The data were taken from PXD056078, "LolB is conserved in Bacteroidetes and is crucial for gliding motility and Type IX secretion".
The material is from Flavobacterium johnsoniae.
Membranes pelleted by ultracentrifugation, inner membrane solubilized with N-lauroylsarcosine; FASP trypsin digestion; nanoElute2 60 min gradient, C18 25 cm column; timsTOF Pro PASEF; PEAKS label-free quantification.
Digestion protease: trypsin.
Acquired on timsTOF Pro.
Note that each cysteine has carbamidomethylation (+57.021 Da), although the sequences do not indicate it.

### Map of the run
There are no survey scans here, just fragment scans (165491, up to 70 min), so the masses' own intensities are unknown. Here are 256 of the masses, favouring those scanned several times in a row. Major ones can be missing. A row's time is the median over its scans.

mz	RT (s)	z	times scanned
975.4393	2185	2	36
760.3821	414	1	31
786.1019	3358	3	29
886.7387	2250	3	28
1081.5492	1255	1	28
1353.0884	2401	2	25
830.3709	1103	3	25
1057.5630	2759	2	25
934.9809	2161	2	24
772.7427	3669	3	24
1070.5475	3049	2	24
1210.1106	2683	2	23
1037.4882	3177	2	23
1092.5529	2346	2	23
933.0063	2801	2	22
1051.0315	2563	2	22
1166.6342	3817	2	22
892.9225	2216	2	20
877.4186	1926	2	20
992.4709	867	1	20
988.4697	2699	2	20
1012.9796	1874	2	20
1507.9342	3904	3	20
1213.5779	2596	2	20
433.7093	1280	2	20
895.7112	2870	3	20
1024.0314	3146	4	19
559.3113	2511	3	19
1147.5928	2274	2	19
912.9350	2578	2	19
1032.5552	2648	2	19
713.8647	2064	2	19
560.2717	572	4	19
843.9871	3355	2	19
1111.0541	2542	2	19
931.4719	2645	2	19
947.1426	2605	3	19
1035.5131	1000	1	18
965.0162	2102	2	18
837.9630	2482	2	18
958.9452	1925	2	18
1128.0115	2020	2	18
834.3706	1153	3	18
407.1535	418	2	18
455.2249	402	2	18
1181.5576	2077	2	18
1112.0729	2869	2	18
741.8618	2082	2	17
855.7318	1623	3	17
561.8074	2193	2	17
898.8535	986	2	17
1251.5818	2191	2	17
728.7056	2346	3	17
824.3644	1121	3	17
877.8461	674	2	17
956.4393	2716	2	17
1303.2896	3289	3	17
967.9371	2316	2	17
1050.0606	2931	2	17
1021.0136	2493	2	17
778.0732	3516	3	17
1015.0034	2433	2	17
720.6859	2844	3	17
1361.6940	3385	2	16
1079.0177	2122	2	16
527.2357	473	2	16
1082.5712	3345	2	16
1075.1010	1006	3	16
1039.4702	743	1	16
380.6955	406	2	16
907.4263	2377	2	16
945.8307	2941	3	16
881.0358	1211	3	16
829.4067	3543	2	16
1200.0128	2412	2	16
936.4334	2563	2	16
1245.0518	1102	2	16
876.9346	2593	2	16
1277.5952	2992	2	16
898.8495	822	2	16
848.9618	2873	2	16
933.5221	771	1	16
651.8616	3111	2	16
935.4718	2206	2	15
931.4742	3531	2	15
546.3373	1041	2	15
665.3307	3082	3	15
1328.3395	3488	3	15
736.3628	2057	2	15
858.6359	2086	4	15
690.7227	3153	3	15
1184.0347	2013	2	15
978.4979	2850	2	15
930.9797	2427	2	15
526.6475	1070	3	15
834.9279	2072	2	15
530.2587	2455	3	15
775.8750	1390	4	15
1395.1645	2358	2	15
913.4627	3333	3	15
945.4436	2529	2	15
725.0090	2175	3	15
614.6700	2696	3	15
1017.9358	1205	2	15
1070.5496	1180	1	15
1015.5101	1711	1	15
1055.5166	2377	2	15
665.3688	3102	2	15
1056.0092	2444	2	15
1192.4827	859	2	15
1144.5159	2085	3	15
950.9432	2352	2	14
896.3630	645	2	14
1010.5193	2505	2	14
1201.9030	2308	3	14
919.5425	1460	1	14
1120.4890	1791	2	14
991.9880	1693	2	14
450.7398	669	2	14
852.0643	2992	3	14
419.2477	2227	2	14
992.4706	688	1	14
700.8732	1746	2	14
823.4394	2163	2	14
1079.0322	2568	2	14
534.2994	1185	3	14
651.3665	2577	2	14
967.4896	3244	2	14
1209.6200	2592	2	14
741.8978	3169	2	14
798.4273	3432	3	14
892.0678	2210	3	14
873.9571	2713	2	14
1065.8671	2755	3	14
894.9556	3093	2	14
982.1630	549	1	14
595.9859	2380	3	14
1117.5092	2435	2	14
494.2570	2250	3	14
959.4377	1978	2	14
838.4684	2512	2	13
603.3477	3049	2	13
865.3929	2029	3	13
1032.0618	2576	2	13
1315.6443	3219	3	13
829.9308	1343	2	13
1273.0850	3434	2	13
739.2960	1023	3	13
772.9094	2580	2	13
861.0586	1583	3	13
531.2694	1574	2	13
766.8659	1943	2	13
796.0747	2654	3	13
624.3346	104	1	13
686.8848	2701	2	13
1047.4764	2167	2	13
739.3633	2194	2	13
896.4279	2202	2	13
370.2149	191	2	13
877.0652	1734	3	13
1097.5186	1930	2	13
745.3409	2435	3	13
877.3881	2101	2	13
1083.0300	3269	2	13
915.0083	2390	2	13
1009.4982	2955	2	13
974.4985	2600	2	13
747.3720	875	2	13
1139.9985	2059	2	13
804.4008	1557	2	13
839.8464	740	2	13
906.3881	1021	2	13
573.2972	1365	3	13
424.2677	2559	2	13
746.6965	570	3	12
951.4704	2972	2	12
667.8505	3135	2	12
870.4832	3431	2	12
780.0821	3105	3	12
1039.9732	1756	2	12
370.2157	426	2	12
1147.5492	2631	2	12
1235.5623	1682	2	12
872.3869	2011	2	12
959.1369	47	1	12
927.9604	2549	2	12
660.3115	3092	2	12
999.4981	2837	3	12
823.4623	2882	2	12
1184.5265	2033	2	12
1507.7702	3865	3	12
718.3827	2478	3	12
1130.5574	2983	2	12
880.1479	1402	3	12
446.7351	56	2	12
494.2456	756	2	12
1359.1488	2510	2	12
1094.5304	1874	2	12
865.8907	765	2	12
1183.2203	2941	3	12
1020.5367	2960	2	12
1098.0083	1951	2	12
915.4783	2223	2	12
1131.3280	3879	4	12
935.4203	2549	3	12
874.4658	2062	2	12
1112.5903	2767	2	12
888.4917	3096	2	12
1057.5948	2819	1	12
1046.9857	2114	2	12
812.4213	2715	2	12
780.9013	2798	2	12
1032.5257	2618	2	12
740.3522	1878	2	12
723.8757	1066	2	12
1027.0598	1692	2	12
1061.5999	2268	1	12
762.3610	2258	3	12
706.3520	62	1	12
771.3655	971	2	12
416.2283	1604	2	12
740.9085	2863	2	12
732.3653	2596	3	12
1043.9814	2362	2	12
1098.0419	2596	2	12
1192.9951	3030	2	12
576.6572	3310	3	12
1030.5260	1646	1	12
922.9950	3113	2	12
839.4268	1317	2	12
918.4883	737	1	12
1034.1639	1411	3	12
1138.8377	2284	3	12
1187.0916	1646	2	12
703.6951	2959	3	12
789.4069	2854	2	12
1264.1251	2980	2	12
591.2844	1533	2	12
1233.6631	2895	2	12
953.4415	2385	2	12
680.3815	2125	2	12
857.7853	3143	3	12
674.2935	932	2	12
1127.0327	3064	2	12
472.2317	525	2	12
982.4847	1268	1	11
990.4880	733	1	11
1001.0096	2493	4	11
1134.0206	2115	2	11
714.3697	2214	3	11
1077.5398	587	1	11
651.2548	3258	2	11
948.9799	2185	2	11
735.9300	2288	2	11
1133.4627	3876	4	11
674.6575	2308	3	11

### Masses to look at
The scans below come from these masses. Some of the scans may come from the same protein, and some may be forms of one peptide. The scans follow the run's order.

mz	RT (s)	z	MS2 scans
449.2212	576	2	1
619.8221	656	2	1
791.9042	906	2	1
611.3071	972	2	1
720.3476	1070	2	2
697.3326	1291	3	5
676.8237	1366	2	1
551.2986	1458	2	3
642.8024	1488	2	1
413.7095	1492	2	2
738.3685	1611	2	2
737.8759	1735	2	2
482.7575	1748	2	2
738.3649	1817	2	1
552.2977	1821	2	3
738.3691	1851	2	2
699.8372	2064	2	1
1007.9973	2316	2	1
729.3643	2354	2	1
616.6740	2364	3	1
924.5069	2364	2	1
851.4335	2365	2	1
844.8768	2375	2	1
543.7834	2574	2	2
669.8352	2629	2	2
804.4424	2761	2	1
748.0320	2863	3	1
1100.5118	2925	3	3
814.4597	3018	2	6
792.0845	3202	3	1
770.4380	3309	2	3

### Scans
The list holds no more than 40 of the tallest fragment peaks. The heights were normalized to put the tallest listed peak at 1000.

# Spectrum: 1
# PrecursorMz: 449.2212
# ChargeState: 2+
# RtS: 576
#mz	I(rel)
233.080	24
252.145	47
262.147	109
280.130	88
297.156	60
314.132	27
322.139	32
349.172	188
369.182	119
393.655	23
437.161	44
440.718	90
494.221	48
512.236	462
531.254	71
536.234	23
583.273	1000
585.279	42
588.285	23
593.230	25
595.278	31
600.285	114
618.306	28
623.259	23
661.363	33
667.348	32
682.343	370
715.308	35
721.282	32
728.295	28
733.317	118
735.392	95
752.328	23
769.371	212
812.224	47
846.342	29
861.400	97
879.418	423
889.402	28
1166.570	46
Peak annotations:
| m/z | ion |
|---|---|
| 349.172 | y3 +SDK |
| 512.236 | y4 +Y |
| 583.273 | y5 +A |
| 682.343 | y6 +V |
| 769.371 | y7 +S |
| 494.221 | y4-H2O |
| 297.156 | b3-H2O |
| 531.254 | b5-H2O |
| 733.317 | b7-H2O |
| 322.139 | internal-AYS |
What it could be:
1. QSVAYSDK, firm
Source protein: Transketolase (SAMN05444388_10327, A0A1M5KEY9)

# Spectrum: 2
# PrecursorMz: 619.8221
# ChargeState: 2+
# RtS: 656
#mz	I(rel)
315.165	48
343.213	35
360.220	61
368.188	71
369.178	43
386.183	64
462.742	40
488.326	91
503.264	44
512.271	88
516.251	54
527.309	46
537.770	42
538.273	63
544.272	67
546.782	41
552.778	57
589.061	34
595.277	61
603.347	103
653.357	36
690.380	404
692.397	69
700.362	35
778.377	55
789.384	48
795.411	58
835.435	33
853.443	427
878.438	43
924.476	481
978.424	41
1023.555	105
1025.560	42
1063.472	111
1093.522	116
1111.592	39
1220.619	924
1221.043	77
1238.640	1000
Against scan 1, the neutral mass is about 341.20 Da heavier. Shifted by that mass: that scan's y3 to 690.380 (y6 here), y4 to 853.443 (y7 here), y5 to 924.476 (y8 here), y6 to 1023.555 (y9 here).
Peak annotations:
| m/z | ion |
|---|---|
| 360.220 | y3 +NVK |
| 488.326 | y4 +K |
| 603.347 | y5 +D |
| 690.380 | y6 +S |
| 853.443 | y7 +Y |
| 924.476 | y8 +A |
| 462.742 | y8++ |
| 1023.555 | y9 +V |
| 512.271 | y9++ |
| 315.165 | b3 +QSV |
| 835.435 | y7-H2O |
| 503.264 | y9-H2O++ |
| 546.782 | y10-H2O++ |
| 368.188 | b4-H2O |
| 369.178 | b4-NH3 |
| 537.770 | b10-H2O++ |
| 1238.640 | parent |
What it could be:
1. QSVAYSDKNVK, firm
Source protein: Transketolase (SAMN05444388_10327, A0A1M5KEY9)

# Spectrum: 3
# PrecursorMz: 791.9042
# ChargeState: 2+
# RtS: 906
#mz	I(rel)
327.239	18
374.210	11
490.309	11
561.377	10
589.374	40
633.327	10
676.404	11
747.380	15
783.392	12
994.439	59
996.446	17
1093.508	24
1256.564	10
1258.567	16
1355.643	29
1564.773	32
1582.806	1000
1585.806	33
Peak annotations:
| m/z | ion |
|---|---|
| 374.210 | y3 +QAR |
| 633.327 | y6 +SAT |
| 747.380 | y7 +N |
| 994.439 | y9 +SC |
| 1093.508 | y10 +V |
| 1256.564 | y11 +Y |
| 1355.643 | y12 +V |
| 327.239 | b3 +KVV |
| 490.309 | b4 +Y |
| 589.374 | b5 +V |
| 676.404 | b6 +S |
| 561.377 | a5 |
| 783.392 | parent-NH3++ |
| 1582.806 | parent |
What it could be:
1. KVVYVSCNSATQAR, firm
Source protein: 23S rRNA m(5)U-1939 methyltransferase (SAMN05444388_105246, A0A1M5P5U8)

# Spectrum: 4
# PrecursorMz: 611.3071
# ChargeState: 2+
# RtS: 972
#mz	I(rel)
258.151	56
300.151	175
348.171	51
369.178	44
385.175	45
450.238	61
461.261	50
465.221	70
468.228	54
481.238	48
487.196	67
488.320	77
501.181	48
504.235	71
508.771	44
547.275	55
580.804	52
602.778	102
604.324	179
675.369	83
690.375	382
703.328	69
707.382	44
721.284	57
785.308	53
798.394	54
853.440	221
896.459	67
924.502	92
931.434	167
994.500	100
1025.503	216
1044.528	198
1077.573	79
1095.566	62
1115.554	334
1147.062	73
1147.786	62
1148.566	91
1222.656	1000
Compared with scan 2, this peptide measures about 17.03 Da lighter. Shared peaks include that scan's y4, y6 and y7.
Peak annotations:
| m/z | ion |
|---|---|
| 488.320 | y4 |
| 690.375 | y6 +SD |
| 853.440 | y7 +Y |
| 369.178 | b4 |
| 547.275 | y10-NH3++ |
What it could be:
1. (-17.03)-QSVAYSDKNVK, good
Source protein: Transketolase (SAMN05444388_10327, A0A1M5KEY9)

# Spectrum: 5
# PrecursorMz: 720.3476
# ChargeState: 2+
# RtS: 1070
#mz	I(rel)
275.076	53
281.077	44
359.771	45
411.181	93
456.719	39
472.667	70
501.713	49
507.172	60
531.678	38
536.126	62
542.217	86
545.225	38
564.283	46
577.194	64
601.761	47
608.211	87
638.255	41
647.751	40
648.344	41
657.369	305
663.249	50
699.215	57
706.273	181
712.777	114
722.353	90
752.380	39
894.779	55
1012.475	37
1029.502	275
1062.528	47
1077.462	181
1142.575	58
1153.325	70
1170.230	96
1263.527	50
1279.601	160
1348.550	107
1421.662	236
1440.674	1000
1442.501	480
Peak annotations:
| m/z | ion |
|---|---|
| 657.369 | y6 |
| 1029.502 | y9 +QED |
| 1142.575 | y10 +L |
| 411.181 | b3 +CHL |
| 1012.475 | y9-NH3 |
What it could be:
1. CHLQEDPSNAIR, good
Source protein: 23S rRNA m(5)U-1939 methyltransferase (SAMN05444388_105246, A0A1M5P5U8)

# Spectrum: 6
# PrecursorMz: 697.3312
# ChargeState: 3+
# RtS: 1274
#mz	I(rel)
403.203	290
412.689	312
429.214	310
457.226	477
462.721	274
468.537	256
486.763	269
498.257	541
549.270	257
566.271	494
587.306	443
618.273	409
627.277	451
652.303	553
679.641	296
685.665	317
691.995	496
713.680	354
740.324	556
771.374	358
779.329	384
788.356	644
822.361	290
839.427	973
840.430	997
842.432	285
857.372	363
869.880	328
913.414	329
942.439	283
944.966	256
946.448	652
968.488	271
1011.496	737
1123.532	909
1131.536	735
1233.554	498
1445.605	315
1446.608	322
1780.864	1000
Peak annotations:
| m/z | ion |
|---|---|
| 498.257 | y4 |
| 839.427 | y7 +NNL |
| 1131.536 | y9 +YE |
| 566.271 | y9++ |
| 944.966 | y16++ |
| 771.374 | b7 |
| 740.324 | b13++ |
| 942.439 | b9-NH3 |
| 1233.554 | b11-H2O |
| 788.356 | b14-NH3++ |
| 869.880 | b15-NH3++ |
| 913.414 | b16-NH3++ |
| 840.430 | y7 M+1 |
What it could be:
1. SNLDRGQSTYENNLYSTK, good
Source protein: TonB-dependent siderophore receptor (Fjoh_4039, A5FCM0)

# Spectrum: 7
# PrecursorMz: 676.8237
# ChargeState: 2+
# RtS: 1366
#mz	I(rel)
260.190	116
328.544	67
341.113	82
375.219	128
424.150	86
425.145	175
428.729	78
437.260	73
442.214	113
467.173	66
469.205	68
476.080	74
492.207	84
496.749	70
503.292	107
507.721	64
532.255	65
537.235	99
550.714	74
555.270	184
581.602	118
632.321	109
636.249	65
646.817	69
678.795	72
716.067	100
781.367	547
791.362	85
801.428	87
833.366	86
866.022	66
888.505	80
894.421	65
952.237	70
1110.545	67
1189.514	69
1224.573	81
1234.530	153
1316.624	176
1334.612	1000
Peak annotations:
| m/z | ion |
|---|---|
| 375.219 | y3 +DIK |
| 503.292 | y4 +Q |
| 781.367 | y6 +YD |
| 1110.545 | y9 +DTI |
| 1224.573 | y10 +N |
| 341.113 | b3-NH3 |
| 1189.514 | b10-NH3 |
What it could be:
1. QNDTIYDQDIK, firm
Source protein: 23S rRNA m(5)U-1939 methyltransferase (SAMN05444388_105246, A0A1M5P5U8)

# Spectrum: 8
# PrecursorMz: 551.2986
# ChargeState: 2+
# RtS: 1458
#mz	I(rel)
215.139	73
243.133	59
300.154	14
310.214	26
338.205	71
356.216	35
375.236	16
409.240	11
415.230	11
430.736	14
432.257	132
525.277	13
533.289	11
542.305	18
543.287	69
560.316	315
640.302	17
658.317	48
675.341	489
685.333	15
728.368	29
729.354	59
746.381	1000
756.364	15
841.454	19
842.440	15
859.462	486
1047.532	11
Peak annotations:
| m/z | ion |
|---|---|
| 375.236 | y3 +SIR |
| 432.257 | y4 +G |
| 560.316 | y5 +Q |
| 675.341 | y6 +D |
| 746.381 | y7 +A |
| 859.462 | y8 +I |
| 243.133 | b2 +EL |
| 356.216 | b3 +I |
| 415.230 | y4-NH3 |
| 542.305 | y5-H2O |
| 543.287 | y5-NH3 |
| 658.317 | y6-NH3 |
| 728.368 | y7-H2O |
| 729.354 | y7-NH3 |
| 841.454 | y8-H2O |
| 842.440 | y8-NH3 |
| 338.205 | b3-H2O |
| 409.240 | b4-H2O |
| 215.139 | a2 |
| 300.154 | internal-IAD |
What it could be:
1. ELIADQGSIR, firm
Source protein: TonB-dependent siderophore receptor (Fjoh_4039, A5FCM0)

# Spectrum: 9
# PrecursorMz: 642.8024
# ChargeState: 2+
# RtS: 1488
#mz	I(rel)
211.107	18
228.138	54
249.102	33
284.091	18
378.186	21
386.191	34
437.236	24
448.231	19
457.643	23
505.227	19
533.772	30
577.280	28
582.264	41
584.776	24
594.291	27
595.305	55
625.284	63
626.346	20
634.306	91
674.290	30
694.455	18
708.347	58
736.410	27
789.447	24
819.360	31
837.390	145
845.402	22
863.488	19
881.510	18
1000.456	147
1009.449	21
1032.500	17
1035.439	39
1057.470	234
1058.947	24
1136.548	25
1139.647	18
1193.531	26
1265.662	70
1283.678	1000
Peak annotations:
| m/z | ion |
|---|---|
| 594.291 | y5 |
| 708.347 | y6 +N |
| 837.390 | y7 +E |
| 1000.456 | y8 +Y |
| 1057.470 | y9 +G |
| 228.138 | b2 +NL |
| 577.280 | y5-NH3 |
| 819.360 | y7-H2O |
| 211.107 | b2-NH3 |
| 674.290 | b6-NH3 |
What it could be:
1. NLGYENANSFR, firm
Source protein: TonB-dependent siderophore receptor (Fjoh_4039, A5FCM0)

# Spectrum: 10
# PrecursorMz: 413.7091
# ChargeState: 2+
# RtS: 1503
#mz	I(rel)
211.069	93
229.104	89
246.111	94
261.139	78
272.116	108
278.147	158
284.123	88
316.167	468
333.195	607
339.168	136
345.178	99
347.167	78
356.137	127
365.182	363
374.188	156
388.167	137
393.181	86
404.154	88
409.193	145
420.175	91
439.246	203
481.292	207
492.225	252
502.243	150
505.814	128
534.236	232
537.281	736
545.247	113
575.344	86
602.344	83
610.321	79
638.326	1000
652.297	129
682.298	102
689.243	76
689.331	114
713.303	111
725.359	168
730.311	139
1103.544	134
Peak annotations:
| m/z | ion |
|---|---|
| 333.195 | y2 +WK |
| 537.281 | y4 +GF |
| 638.326 | y5 +T |
| 725.359 | y6 +S |
| 316.167 | y2-NH3 |
| 492.225 | internal-TGFW |
What it could be:
1. TSTGFWK, firm
Source protein: TonB-dependent siderophore receptor (Fjoh_4039, A5FCM0)

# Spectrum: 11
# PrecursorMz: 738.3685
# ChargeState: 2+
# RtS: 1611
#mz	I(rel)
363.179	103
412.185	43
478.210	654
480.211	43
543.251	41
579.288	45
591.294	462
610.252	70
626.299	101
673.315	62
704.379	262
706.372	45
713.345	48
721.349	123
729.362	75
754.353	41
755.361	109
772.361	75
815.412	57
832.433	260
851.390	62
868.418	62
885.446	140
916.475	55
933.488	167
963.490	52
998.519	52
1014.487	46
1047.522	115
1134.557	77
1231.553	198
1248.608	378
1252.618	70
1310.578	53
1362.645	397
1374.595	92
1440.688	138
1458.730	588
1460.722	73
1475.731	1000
Peak annotations:
| m/z | ion |
|---|---|
| 363.179 | y3 +GMR |
| 478.210 | y4 +N(+0.98) |
| 591.294 | y5 +L |
| 704.379 | y6 +L |
| 832.433 | y7 +Q |
| 933.488 | y8 +T |
| 1047.522 | y9 +N |
| 1134.557 | y10 +S |
| 1248.608 | y12 +GG |
| 1362.645 | y13 +N |
| 543.251 | b6 |
| 772.361 | b8 +TQ |
| 885.446 | b9 +L |
| 998.519 | b10 +L |
| 815.412 | y7-NH3 |
| 1231.553 | y12-NH3 |
| 673.315 | y13-NH3++ |
| 412.185 | b5-NH3 |
| 626.299 | b7-H2O |
| 754.353 | b8-H2O |
| 868.418 | b9-NH3 |
| 729.362 | parent-H2O++ |
| 1475.731 | parent |
What it could be:
1. INGGSNTQLLN(+0.98)GMR, firm
Source protein: TonB-dependent siderophore receptor (Fjoh_4039, A5FCM0)

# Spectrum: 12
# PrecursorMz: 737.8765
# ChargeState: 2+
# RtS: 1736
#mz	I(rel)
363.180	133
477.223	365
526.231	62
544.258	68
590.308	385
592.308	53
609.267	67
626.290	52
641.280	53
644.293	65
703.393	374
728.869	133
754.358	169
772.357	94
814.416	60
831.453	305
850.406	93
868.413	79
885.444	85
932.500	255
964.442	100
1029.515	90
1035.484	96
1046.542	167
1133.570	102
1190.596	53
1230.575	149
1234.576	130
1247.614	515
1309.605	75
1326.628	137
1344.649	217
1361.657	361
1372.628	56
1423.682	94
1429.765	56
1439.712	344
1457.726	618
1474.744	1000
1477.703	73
Compared with scan 11, this peptide measures about 0.98 Da lighter. The peaks in common include scan 11's b8, b9 and y3. Moved by the same mass: that scan's y4 to 477.223, y5 to 590.308, y6 to 703.393, y7 to 831.453, y8 to 932.500.
Peak annotations:
| m/z | ion |
|---|---|
| 363.180 | y3 +GMR |
| 477.223 | y4 +N |
| 590.308 | y5 +L |
| 703.393 | y6 +L |
| 831.453 | y7 +Q |
| 932.500 | y8 +T |
| 1046.542 | y9 +N |
| 1133.570 | y10 +S |
| 1190.596 | y11 +G |
| 1247.614 | y12 +G |
| 1361.657 | y13 +N |
| 644.293 | b7 |
| 772.357 | b8 +Q |
| 885.444 | b9 +L |
| 814.416 | y7-NH3 |
| 1029.515 | y9-NH3 |
| 1230.575 | y12-NH3 |
| 526.231 | b6-NH3 |
| 626.290 | b7-H2O |
| 868.413 | b9-NH3 |
| 728.869 | parent-H2O++ |
| 1474.744 | parent |
What it could be:
1. INGGSNTQLLNGMR, firm
Source protein: TonB-dependent siderophore receptor (Fjoh_4039, A5FCM0)

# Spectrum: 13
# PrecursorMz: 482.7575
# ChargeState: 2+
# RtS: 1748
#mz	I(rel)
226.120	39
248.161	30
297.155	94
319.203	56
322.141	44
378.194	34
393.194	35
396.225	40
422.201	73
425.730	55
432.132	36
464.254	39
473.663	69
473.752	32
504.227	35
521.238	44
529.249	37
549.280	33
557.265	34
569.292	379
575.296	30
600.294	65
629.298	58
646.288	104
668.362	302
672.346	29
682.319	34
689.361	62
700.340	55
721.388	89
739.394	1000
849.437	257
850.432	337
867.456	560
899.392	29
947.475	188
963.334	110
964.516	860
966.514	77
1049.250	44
Peak annotations:
| m/z | ion |
|---|---|
| 248.161 | y2 +TK |
| 319.203 | y3 +A |
| 569.292 | y5 +SY |
| 668.362 | y6 +V |
| 739.394 | y7 +A |
| 867.456 | y8 +Q |
| 226.120 | b2 +PQ |
| 297.155 | b3 +A |
| 396.225 | b4 +V |
| 464.254 | y4-H2O |
| 721.388 | y7-H2O |
| 849.437 | y8-H2O |
| 850.432 | y8-NH3 |
| 629.298 | b6-NH3 |
| 700.340 | b7-NH3 |
| 473.752 | parent-H2O++ |
| 964.516 | parent |
| 322.141 | internal-SYA |
What it could be:
1. PQAVSYATK, firm
Source protein: TonB-dependent siderophore receptor (Fjoh_4039, A5FCM0)

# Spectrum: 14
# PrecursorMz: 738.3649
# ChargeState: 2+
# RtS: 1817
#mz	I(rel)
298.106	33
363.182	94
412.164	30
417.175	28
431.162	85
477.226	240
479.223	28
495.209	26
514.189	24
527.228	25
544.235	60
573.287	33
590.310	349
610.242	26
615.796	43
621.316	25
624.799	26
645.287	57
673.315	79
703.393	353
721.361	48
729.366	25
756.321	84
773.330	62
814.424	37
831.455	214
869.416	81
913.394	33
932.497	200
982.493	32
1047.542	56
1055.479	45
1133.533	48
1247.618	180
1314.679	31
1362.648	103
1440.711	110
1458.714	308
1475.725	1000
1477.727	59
Against scan 12, this peptide measures about 0.98 Da heavier. Shared peaks include that scan's y3, y4, y5, y6, y7, y8 and y12. Moved by the same mass: that scan's y13 to 1362.648.
Peak annotations:
| m/z | ion |
|---|---|
| 363.182 | y3 +GMR |
| 477.226 | y4 +N |
| 590.310 | y5 +L |
| 703.393 | y6 +L |
| 831.455 | y7 +Q |
| 932.497 | y8 +T |
| 1247.618 | y12 |
| 1362.648 | y13 +N(+0.98) |
| 544.235 | b6 |
| 645.287 | b7 +T |
| 573.287 | y5-NH3 |
| 814.424 | y7-NH3 |
| 615.796 | y12-NH3++ |
| 673.315 | y13-NH3++ |
| 756.321 | b8-NH3 |
| 982.493 | b10-NH3 |
| 729.366 | parent-H2O++ |
| 1475.725 | parent |
What it could be:
1. IN(+0.98)GGSNTQLLNGMR, good
2. INGGSN(+0.98)TQLLNGMR, speculative
The site of the modification is ambiguous.
Source protein: TonB-dependent siderophore receptor (Fjoh_4039, A5FCM0)

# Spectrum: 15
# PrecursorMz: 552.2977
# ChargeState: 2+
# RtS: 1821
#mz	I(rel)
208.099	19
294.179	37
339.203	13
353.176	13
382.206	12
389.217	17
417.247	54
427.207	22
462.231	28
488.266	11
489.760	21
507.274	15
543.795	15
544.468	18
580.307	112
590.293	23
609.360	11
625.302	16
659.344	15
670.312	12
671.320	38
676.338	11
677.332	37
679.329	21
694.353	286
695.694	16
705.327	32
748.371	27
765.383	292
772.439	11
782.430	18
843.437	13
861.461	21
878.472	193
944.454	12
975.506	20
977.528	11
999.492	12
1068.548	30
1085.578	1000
Peak annotations:
| m/z | ion |
|---|---|
| 417.247 | y3 +LER |
| 580.307 | y4 +Y |
| 694.353 | y5 +N |
| 765.383 | y6 +A |
| 878.472 | y7 +L |
| 488.266 | y8++ +P |
| 339.203 | b3 +QPL |
| 676.338 | y5-H2O |
| 677.332 | y5-NH3 |
| 748.371 | y6-NH3 |
| 670.312 | b6-NH3 |
| 782.430 | b7-H2O |
| 462.231 | internal-LANY |
What it could be:
1. QPLANYLER, firm
Source protein: TonB-dependent siderophore receptor (Fjoh_4039, A5FCM0)

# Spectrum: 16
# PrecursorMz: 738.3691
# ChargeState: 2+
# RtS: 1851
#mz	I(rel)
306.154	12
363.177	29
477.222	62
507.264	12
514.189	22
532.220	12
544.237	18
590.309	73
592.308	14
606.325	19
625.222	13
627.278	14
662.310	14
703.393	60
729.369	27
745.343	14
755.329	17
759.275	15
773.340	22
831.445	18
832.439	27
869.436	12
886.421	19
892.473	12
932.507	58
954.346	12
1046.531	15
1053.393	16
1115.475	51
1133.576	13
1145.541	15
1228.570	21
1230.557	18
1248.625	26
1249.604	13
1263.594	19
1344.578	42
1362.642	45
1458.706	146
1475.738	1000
The same precursor as scan 14. Recurring here: scan 14's b6, y3, y4, y5, y6, y7, y8 and y13.
Peak annotations:
| m/z | ion |
|---|---|
| 306.154 | y2 +MR |
| 363.177 | y3 +G |
| 477.222 | y4 +N |
| 590.309 | y5 +L |
| 703.393 | y6 +L |
| 831.445 | y7 +Q |
| 932.507 | y8 +T |
| 1046.531 | y9 +N |
| 1133.576 | y10 +S |
| 1362.642 | y13 +N(+0.98)GG |
| 544.237 | b6 |
| 773.340 | b8 +TQ |
| 886.421 | b9 +L |
| 627.278 | b7-H2O |
| 755.329 | b8-H2O |
| 745.343 | a8 |
| 729.369 | parent-H2O++ |
What it could be:
1. IN(+0.98)GGSNTQLLNGMR, good
Source protein: TonB-dependent siderophore receptor (Fjoh_4039, A5FCM0)

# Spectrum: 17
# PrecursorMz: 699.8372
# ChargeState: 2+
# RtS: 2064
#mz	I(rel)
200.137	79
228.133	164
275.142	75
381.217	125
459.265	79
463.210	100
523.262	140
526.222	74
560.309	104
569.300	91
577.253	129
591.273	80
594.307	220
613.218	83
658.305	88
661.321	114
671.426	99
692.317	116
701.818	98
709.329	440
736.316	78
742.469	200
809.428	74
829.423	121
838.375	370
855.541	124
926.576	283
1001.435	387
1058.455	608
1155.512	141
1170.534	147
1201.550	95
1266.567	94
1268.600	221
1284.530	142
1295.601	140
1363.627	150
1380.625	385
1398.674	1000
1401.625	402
Peak annotations:
| m/z | ion |
|---|---|
| 523.262 | y4 |
| 594.307 | y5 +A |
| 709.329 | y6 +N(+0.98) |
| 838.375 | y7 +E |
| 1001.435 | y8 +Y |
| 1058.455 | y9 +G |
| 228.133 | b2 +LN |
| 381.217 | b4-NH3 |
| 200.137 | a2 |
| 1398.674 | parent |
What it could be:
1. LNLGYEN(+0.98)ANSFR, firm
Source protein: TonB-dependent siderophore receptor (Fjoh_4039, A5FCM0)

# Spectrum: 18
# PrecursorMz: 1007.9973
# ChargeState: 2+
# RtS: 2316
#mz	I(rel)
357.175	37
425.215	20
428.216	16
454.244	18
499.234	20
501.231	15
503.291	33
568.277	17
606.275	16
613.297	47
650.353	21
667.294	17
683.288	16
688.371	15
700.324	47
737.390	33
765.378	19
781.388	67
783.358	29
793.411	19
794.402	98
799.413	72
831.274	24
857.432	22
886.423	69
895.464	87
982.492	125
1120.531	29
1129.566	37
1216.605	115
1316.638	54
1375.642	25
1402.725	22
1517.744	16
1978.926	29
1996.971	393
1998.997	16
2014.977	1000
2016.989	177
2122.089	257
Peak annotations:
| m/z | ion |
|---|---|
| 503.291 | y4 |
| 650.353 | y5 +F |
| 737.390 | y6 +S |
| 794.402 | y7 +G |
| 895.464 | y8 +T |
| 982.492 | y9 +S |
| 1129.566 | y10 +F |
| 1216.605 | y11 +S |
| 357.175 | b3 +LDQ |
| 428.216 | b4 +A |
| 613.297 | b6 +AN |
| 700.324 | b7 +S |
| 886.423 | b9 +VS |
| 1120.531 | b11 +FS |
| 683.288 | b7-NH3 |
| 781.388 | b8-H2O |
| 2014.977 | parent |
What it could be:
1. LDQAANSVSFSTGSFNTLR, firm
Source protein: TonB-dependent siderophore receptor (Fjoh_4039, A5FCM0)

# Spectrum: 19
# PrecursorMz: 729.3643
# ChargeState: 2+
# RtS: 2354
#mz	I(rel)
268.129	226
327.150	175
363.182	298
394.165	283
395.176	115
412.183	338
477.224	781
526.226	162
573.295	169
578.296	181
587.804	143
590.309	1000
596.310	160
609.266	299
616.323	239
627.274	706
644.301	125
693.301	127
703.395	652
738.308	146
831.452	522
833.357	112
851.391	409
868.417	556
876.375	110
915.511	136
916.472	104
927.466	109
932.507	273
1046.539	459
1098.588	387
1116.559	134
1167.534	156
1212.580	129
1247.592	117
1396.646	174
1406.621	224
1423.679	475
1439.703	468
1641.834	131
Compared with scan 12, the neutral mass is about 17.02 Da lighter. Shared peaks include scan 12's y3, y4, y5, y6, y7, y8 and y9. Moved by the same mass: that scan's b7 to 627.274, b9 to 868.417.
Peak annotations:
| m/z | ion |
|---|---|
| 363.182 | y3 +GMR |
| 477.224 | y4 +N |
| 590.309 | y5 +L |
| 703.395 | y6 +L |
| 831.452 | y7 +Q |
| 932.507 | y8 +T |
| 1046.539 | y9 +N |
| 268.129 | b3 +IN(-17.03)G |
| 412.183 | b5 +GS |
| 526.226 | b6 +N |
| 627.274 | b7 +T |
| 868.417 | b9 +QL |
| 609.266 | b7-H2O |
| 738.308 | b8-NH3 |
| 851.391 | b9-NH3 |
What it could be:
1. IN(-17.03)GGSNTQLLNGMR, fair
Source protein: TonB-dependent siderophore receptor (Fjoh_4039, A5FCM0), if the peptide is right

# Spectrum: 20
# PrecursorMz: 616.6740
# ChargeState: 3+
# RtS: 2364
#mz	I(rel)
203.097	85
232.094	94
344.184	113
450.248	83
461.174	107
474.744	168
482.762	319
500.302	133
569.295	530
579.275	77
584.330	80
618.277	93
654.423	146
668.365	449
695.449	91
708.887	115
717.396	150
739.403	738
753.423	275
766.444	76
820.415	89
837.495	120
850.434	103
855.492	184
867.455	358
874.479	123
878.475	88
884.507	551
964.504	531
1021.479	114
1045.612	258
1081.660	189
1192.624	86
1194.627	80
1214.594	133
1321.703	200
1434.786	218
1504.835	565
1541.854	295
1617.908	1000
Against scan 13, this peptide measures about 883.50 Da heavier. The peaks in common include that scan's y5, y6, y7 and y8.
Peak annotations:
| m/z | ion |
|---|---|
| 569.295 | y5 |
| 668.365 | y6 +V |
| 739.403 | y7 +A |
| 867.455 | y8 +Q |
| 964.504 | y9 +P |
| 482.762 | y9++ |
| 1192.624 | y11 +DL |
| 717.396 | y13++ +LK |
| 1504.835 | y14 +A |
| 1617.908 | y15 +I |
| 344.184 | b3 +TEI |
| 884.507 | b8 |
| 850.434 | y8-NH3 |
| 708.887 | y13-NH3++ |
| 753.423 | b7-H2O |
What it could be:
1. TEIALKDLPQAVSYATK, firm
Source protein: TonB-dependent siderophore receptor (Fjoh_4039, A5FCM0)

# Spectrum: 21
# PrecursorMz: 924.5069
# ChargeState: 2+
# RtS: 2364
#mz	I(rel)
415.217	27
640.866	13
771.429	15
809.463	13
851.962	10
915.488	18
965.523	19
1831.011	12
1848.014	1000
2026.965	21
Peak annotations:
| m/z | ion |
|---|---|
| 809.463 | y15++ |
| 415.217 | b4 |
| 771.429 | b7 +LKD |
| 915.488 | parent-H2O++ |
| 1848.014 | parent |
What it could be:
1. TEIALKDLPQAVSYATK, tentative
Source protein: TonB-dependent siderophore receptor (Fjoh_4039, A5FCM0), if the peptide is right

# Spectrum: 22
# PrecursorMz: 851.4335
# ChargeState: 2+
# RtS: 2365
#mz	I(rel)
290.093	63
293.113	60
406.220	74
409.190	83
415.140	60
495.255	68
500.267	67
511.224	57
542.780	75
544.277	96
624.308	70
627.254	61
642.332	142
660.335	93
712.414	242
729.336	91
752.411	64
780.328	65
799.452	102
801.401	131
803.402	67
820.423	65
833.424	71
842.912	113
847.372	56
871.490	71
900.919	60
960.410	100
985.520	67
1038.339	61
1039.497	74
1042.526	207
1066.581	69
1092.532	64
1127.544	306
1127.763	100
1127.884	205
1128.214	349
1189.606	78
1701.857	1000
Peak annotations:
| m/z | ion |
|---|---|
| 712.414 | y7 |
| 799.452 | y8 +S |
| 985.520 | y10 +N(+0.98)A |
| 1042.526 | y11 +G |
| 1189.606 | y12 +F |
| 660.335 | b7 |
| 495.255 | b6-H2O |
| 642.332 | b7-H2O |
| 842.912 | parent-NH3++ |
| 1701.857 | parent |
What it could be:
1. GPSSALFGN(+0.98)ASPGGVLNR, good
Source protein: TonB-dependent siderophore receptor (Fjoh_4039, A5FCM0)

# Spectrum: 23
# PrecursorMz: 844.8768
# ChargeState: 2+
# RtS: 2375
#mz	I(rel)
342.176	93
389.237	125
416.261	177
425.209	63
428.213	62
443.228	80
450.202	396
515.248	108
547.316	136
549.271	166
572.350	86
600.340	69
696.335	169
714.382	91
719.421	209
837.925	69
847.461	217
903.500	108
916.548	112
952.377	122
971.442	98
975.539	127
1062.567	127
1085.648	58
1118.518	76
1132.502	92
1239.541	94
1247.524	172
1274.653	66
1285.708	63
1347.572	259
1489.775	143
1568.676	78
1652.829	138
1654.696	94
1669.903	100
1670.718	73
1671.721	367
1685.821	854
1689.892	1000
Peak annotations:
| m/z | ion |
|---|---|
| 450.202 | y4 |
| 549.271 | y5 +V |
| 696.335 | y6 +F |
| 1132.502 | y9 +CEF |
| 1347.572 | y11 +TN |
| 342.176 | b3 +NNI |
| 443.228 | b4 +T |
| 1239.541 | b10 |
| 425.209 | b4-H2O |
What it could be:
1. NNITNCEFFVGDMK, good
Source protein: 23S rRNA m(5)U-1939 methyltransferase (SAMN05444388_105246, A0A1M5P5U8)
Probable second peptide in the scan: TVGEQLSQQFGVGLAR (2+, m/z 845.45): y4 416.261, b5 515.248, y6 572.350, y7 719.421, y9 975.539, y10 1062.567, y14 1489.775

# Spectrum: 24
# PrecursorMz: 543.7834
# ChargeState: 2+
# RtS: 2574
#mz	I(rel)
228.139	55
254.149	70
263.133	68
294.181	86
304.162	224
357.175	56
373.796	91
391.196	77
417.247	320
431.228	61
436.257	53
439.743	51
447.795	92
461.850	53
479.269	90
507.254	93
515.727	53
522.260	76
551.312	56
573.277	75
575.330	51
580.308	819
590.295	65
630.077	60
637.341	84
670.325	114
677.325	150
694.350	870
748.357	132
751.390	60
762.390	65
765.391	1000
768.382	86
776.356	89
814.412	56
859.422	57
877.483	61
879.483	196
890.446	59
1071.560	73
Against scan 15, the neutral mass is about 17.03 Da lighter. Shared peaks include that scan's y3, y4, y5 and y6.
Peak annotations:
| m/z | ion |
|---|---|
| 304.162 | y2 +ER |
| 417.247 | y3 +L |
| 580.308 | y4 +Y |
| 694.350 | y5 +N |
| 765.391 | y6 +A |
| 439.743 | y7++ +L |
| 507.254 | b5 |
| 670.325 | b6 +Y |
| 677.325 | y5-NH3 |
| 748.357 | y6-NH3 |
| 431.228 | y7-NH3++ |
| 479.269 | y8-H2O++ |
| 294.181 | a3 |
| 391.196 | internal-NYL |
What it could be:
1. (-17.03)-QPLANYLER, firm
Source protein: TonB-dependent siderophore receptor (Fjoh_4039, A5FCM0)

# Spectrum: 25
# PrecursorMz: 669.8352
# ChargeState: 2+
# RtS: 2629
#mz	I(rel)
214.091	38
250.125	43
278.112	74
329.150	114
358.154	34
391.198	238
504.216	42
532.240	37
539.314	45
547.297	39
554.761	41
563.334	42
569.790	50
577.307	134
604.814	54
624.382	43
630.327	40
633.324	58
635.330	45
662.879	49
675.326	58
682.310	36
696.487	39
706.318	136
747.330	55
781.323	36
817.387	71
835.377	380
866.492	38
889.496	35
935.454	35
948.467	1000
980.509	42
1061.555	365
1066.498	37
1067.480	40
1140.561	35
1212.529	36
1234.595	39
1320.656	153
Peak annotations:
| m/z | ion |
|---|---|
| 577.307 | y5 |
| 835.377 | y7 +EE |
| 948.467 | y8 +L |
| 1061.555 | y9 +I |
| 278.112 | b2 +NY |
| 391.198 | b3 +I |
| 633.324 | b5 +LE |
| 817.387 | y7-H2O |
What it could be:
1. NYILEEMEGLK, firm
Source protein: 23S rRNA m(5)U-1939 methyltransferase (SAMN05444388_105246, A0A1M5P5U8)

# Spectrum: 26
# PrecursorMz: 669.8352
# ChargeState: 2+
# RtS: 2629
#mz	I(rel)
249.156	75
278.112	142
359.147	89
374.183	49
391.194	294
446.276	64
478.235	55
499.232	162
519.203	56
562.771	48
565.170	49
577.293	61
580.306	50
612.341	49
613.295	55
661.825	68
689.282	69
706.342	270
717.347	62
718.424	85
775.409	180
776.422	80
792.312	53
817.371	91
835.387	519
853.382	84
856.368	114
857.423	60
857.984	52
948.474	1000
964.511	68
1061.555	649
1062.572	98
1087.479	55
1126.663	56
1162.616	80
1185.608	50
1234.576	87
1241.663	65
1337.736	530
Same precursor as scan 25 and at about the same time. The peaks in common include scan 25's b2, b3, y5, y7, y8 and y9.
Peak annotations:
| m/z | ion |
|---|---|
| 577.293 | y5 |
| 706.342 | y6 +E |
| 835.387 | y7 +E |
| 948.474 | y8 +L |
| 1061.555 | y9 +I |
| 278.112 | b2 +NY |
| 391.194 | b3 +I |
| 817.371 | y7-H2O |
What it could be:
1. NYILEEMEGLK, firm
Source protein: 23S rRNA m(5)U-1939 methyltransferase (SAMN05444388_105246, A0A1M5P5U8)

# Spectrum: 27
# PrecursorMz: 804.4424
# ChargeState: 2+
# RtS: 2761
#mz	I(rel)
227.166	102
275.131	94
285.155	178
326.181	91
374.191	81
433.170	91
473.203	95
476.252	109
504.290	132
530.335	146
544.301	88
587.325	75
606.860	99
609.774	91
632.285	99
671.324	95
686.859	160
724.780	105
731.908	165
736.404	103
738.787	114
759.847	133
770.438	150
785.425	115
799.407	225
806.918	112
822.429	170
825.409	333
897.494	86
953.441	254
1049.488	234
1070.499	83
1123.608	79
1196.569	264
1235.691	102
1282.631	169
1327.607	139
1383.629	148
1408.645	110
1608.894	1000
Peak annotations:
| m/z | ion |
|---|---|
| 530.335 | y5 |
| 1235.691 | y11 |
| 587.325 | b5 |
| 897.494 | b8-H2O |
What it could be:
1. FPQITSLQYVVNAK, tentative
Source protein: 23S rRNA m(5)U-1939 methyltransferase (SAMN05444388_105246, A0A1M5P5U8), if the peptide is right

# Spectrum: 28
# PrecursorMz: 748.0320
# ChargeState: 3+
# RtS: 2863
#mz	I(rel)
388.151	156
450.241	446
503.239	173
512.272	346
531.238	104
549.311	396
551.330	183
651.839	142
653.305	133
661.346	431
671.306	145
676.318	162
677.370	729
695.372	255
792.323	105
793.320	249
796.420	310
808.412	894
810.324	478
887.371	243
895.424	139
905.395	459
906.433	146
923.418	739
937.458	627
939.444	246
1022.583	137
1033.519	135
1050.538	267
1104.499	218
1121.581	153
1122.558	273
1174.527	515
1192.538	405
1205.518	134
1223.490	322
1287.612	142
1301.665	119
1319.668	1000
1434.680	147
Peak annotations:
| m/z | ion |
|---|---|
| 450.241 | y3 +FQR |
| 549.311 | y4 +V |
| 677.370 | y5 +Q |
| 808.412 | y6 +M |
| 937.458 | y7 +E |
| 1050.538 | y8 +I |
| 1121.581 | y9 +A |
| 1319.668 | y11 +PT |
| 810.324 | b9 |
| 923.418 | b10 +I |
| 1192.538 | b13 +PTA |
| 1434.680 | b15 +IE |
| 1033.519 | y8-NH3 |
| 1301.665 | y11-H2O |
| 651.839 | y11-NH3++ |
| 792.323 | b9-H2O |
| 905.395 | b10-H2O |
| 1174.527 | b13-H2O |
| 1287.612 | b14-H2O |
| 512.272 | internal-PTAIE |
What it could be:
1. YASAGDGSTIPTAIEMQVFQR, good
Source protein: TonB-dependent siderophore receptor (Fjoh_4039, A5FCM0)

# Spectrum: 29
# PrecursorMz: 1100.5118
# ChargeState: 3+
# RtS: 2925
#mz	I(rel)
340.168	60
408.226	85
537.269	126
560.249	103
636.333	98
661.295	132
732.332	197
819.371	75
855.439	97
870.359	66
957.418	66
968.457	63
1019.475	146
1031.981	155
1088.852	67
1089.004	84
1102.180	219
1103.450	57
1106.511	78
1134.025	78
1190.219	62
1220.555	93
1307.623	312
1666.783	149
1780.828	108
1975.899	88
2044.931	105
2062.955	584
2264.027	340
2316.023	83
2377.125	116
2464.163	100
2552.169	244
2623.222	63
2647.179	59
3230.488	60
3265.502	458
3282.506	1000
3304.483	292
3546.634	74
Peak annotations:
| m/z | ion |
|---|---|
| 408.226 | y4 |
| 537.269 | y5 +E |
| 636.333 | y6 +V |
| 560.249 | b5 |
| 661.295 | b6 +T |
| 732.332 | b7 +A |
| 819.371 | b8 +S |
| 1019.475 | b10 +SL |
| 1106.511 | b11 +S |
| 1220.555 | b12 +N |
| 1975.899 | b20 |
What it could be:
1. GYNPQTASSLSNPNAGGPFDPLESNM(+15.99)VEFGGK as its M+1 isotope, tentative
2. GYNPQTASSLSNPNAGGPFDPLESNMIEFGGK as its M+3 isotope, speculative
3. GYNPQTASSLSNPNAGGPFDPLESN(+0.98)MIEFGGK as its M+2 isotope, speculative
Source protein: TonB-dependent siderophore receptor (Fjoh_4039, A5FCM0), if the peptide is right

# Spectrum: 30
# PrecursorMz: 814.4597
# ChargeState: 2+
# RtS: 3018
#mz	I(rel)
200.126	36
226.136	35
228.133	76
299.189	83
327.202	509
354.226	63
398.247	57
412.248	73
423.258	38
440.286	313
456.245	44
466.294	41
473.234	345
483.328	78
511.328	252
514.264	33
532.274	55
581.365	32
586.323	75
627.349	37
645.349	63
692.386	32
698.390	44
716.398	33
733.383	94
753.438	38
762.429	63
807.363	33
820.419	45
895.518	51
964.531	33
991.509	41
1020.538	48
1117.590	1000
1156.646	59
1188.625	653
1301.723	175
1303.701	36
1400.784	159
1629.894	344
Peak annotations:
| m/z | ion |
|---|---|
| 473.234 | y4 |
| 586.323 | y5 +L |
| 733.383 | y6 +F |
| 820.419 | y7 +S |
| 1020.538 | y9 +SL |
| 1117.590 | y10 +P |
| 1188.625 | y11 +A |
| 1301.723 | y12 +I |
| 1400.784 | y13 +V |
| 228.133 | b2 +NI |
| 327.202 | b3 +V |
| 440.286 | b4 +I |
| 511.328 | b5 +A |
| 895.518 | b9 |
| 692.386 | y13-NH3++ |
| 423.258 | b4-NH3 |
| 483.328 | a5 |
| 532.274 | internal-PSLSF |
What it could be:
1. NIVIAPSLSFLPNDK, firm
Source protein: TonB-dependent siderophore receptor (Fjoh_4039, A5FCM0)

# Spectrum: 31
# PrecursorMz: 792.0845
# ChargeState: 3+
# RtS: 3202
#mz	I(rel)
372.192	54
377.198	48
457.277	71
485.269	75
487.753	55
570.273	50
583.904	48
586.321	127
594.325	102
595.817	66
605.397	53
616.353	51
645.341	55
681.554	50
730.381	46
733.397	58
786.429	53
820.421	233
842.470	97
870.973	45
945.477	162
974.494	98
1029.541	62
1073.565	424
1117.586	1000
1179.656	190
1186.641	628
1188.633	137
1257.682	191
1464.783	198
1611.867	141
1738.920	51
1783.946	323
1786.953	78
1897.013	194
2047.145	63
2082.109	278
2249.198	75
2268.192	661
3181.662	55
Compared with scan 30, the neutral mass is about 746.33 Da heavier. Shared peaks include that scan's y5, y6, y7, y10 and y11. Moved by the same mass: scan 30's b5 to 1257.682 (b11 here).
Peak annotations:
| m/z | ion |
|---|---|
| 586.321 | y5 |
| 733.397 | y6 +F |
| 820.421 | y7 +S |
| 1117.586 | y10 +PSL |
| 1188.633 | y11 +A |
| 974.494 | b8 |
| 487.753 | b8++ |
| 1073.565 | b9 +V |
| 1186.641 | b10 +I |
| 1257.682 | b11 +A |
| 786.429 | parent-NH3+++ |
What it could be:
1. DLQFDKNIVIAPSLSFLPNDK, good
Source protein: TonB-dependent siderophore receptor (Fjoh_4039, A5FCM0)

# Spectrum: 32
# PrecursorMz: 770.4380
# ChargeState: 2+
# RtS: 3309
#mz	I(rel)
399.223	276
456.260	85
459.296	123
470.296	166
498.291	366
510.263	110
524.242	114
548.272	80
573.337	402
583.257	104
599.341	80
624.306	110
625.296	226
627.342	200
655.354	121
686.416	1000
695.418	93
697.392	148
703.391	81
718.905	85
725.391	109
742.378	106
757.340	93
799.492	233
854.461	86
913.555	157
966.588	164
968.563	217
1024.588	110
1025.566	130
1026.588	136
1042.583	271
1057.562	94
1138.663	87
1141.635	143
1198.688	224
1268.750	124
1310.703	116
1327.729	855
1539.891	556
Peak annotations:
| m/z | ion |
|---|---|
| 1042.583 | y10 |
| 1327.729 | y13 +GVE |
| 498.291 | b5 |
| 1025.566 | y10-NH3 |
| 627.342 | y12-NH3++ |
| 1310.703 | y13-NH3 |
| 655.354 | y13-H2O++ |
| 470.296 | a5 |
| 399.223 | internal-IGVE |
What it could be:
1. VIGVESVPEAILDAK, tentative
2. VIGEVSVPEAILDAK, speculative
The peaks leave doubt about the order of one residue pair.
Source protein: 23S rRNA m(5)U-1939 methyltransferase (SAMN05444388_105246, A0A1M5P5U8), if the peptide is right

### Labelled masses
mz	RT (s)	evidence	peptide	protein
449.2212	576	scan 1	QSVAYSDK	Transketolase (A0A1M5KEY9)
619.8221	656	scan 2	QSVAYSDKNVK	Transketolase (A0A1M5KEY9)
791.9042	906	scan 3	KVVYVSCNSATQAR	23S rRNA m(5)U-1939 methyltransferase (A0A1M5P5U8)
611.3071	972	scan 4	(-17.03)-QSVAYSDKNVK	Transketolase (A0A1M5KEY9)
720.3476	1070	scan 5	CHLQEDPSNAIR	23S rRNA m(5)U-1939 methyltransferase (A0A1M5P5U8)
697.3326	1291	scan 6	SNLDRGQSTYENNLYSTK	TonB-dependent siderophore receptor (A5FCM0)
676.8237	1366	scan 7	QNDTIYDQDIK	23S rRNA m(5)U-1939 methyltransferase (A0A1M5P5U8)
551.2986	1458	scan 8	ELIADQGSIR	TonB-dependent siderophore receptor (A5FCM0)
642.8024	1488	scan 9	NLGYENANSFR	TonB-dependent siderophore receptor (A5FCM0)
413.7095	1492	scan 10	TSTGFWK	TonB-dependent siderophore receptor (A5FCM0)
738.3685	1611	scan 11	INGGSNTQLLN(+0.98)GMR	TonB-dependent siderophore receptor (A5FCM0)
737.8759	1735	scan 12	INGGSNTQLLNGMR	TonB-dependent siderophore receptor (A5FCM0)
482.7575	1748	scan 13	PQAVSYATK	TonB-dependent siderophore receptor (A5FCM0)
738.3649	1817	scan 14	IN(+0.98)GGSNTQLLNGMR (site uncertain)	TonB-dependent siderophore receptor (A5FCM0)
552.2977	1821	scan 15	QPLANYLER	TonB-dependent siderophore receptor (A5FCM0)
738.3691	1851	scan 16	IN(+0.98)GGSNTQLLNGMR	TonB-dependent siderophore receptor (A5FCM0)
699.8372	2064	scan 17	LNLGYEN(+0.98)ANSFR	TonB-dependent siderophore receptor (A5FCM0)
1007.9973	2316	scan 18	LDQAANSVSFSTGSFNTLR	TonB-dependent siderophore receptor (A5FCM0)
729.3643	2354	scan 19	IN(-17.03)GGSNTQLLNGMR (uncertain)	TonB-dependent siderophore receptor (A5FCM0), if the peptide is right
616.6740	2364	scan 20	TEIALKDLPQAVSYATK	TonB-dependent siderophore receptor (A5FCM0)
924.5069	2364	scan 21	TEIALKDLPQAVSYATK (uncertain)	TonB-dependent siderophore receptor (A5FCM0), if the peptide is right
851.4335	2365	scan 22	GPSSALFGN(+0.98)ASPGGVLNR	TonB-dependent siderophore receptor (A5FCM0)
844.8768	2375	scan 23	NNITNCEFFVGDMK	23S rRNA m(5)U-1939 methyltransferase (A0A1M5P5U8)
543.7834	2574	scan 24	(-17.03)-QPLANYLER	TonB-dependent siderophore receptor (A5FCM0)
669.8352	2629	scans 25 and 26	NYILEEMEGLK	23S rRNA m(5)U-1939 methyltransferase (A0A1M5P5U8)
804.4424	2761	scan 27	FPQITSLQYVVNAK (uncertain)	23S rRNA m(5)U-1939 methyltransferase (A0A1M5P5U8), if the peptide is right
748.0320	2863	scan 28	YASAGDGSTIPTAIEMQVFQR	TonB-dependent siderophore receptor (A5FCM0)
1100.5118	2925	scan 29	GYNPQTASSLSNPNAGGPFDPLESNM(+15.99)VEFGGK as its M+1 isotope (uncertain)	TonB-dependent siderophore receptor (A5FCM0), if the peptide is right
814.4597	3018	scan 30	NIVIAPSLSFLPNDK	TonB-dependent siderophore receptor (A5FCM0)
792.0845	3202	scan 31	DLQFDKNIVIAPSLSFLPNDK	TonB-dependent siderophore receptor (A5FCM0)
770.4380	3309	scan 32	VIGVESVPEAILDAK (only a guess)	23S rRNA m(5)U-1939 methyltransferase (A0A1M5P5U8), if the peptide is right

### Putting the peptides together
- Scans 1, 2 and 4: 2 peptides of Transketolase (SAMN05444388_10327, A0A1M5KEY9). These scans cover residues 97-107 of its 317 residues.
- Scans 3, 5, 7, 23, 25 and 26: 5 peptides of 23S rRNA m(5)U-1939 methyltransferase (SAMN05444388_105246, A0A1M5P5U8). These scans cover residues 179-190, 266-276, 282-292, 368-381 and 422-435 of its 470 residues. Scans 27 and 32 may belong here too.
- Scans 6, 8, 9, 10, 11, 12, 13, 14, 15, 16, 17, 18, 20, 22, 24, 28, 30 and 31: 14 peptides of TonB-dependent siderophore receptor (Fjoh_4039, A5FCM0). These scans cover residues 128-154, 181-210, 216-233, 239-257, 276-308, 322-339 and 394-414 of its 814 residues. Scans 19, 21 and 29 may belong here too.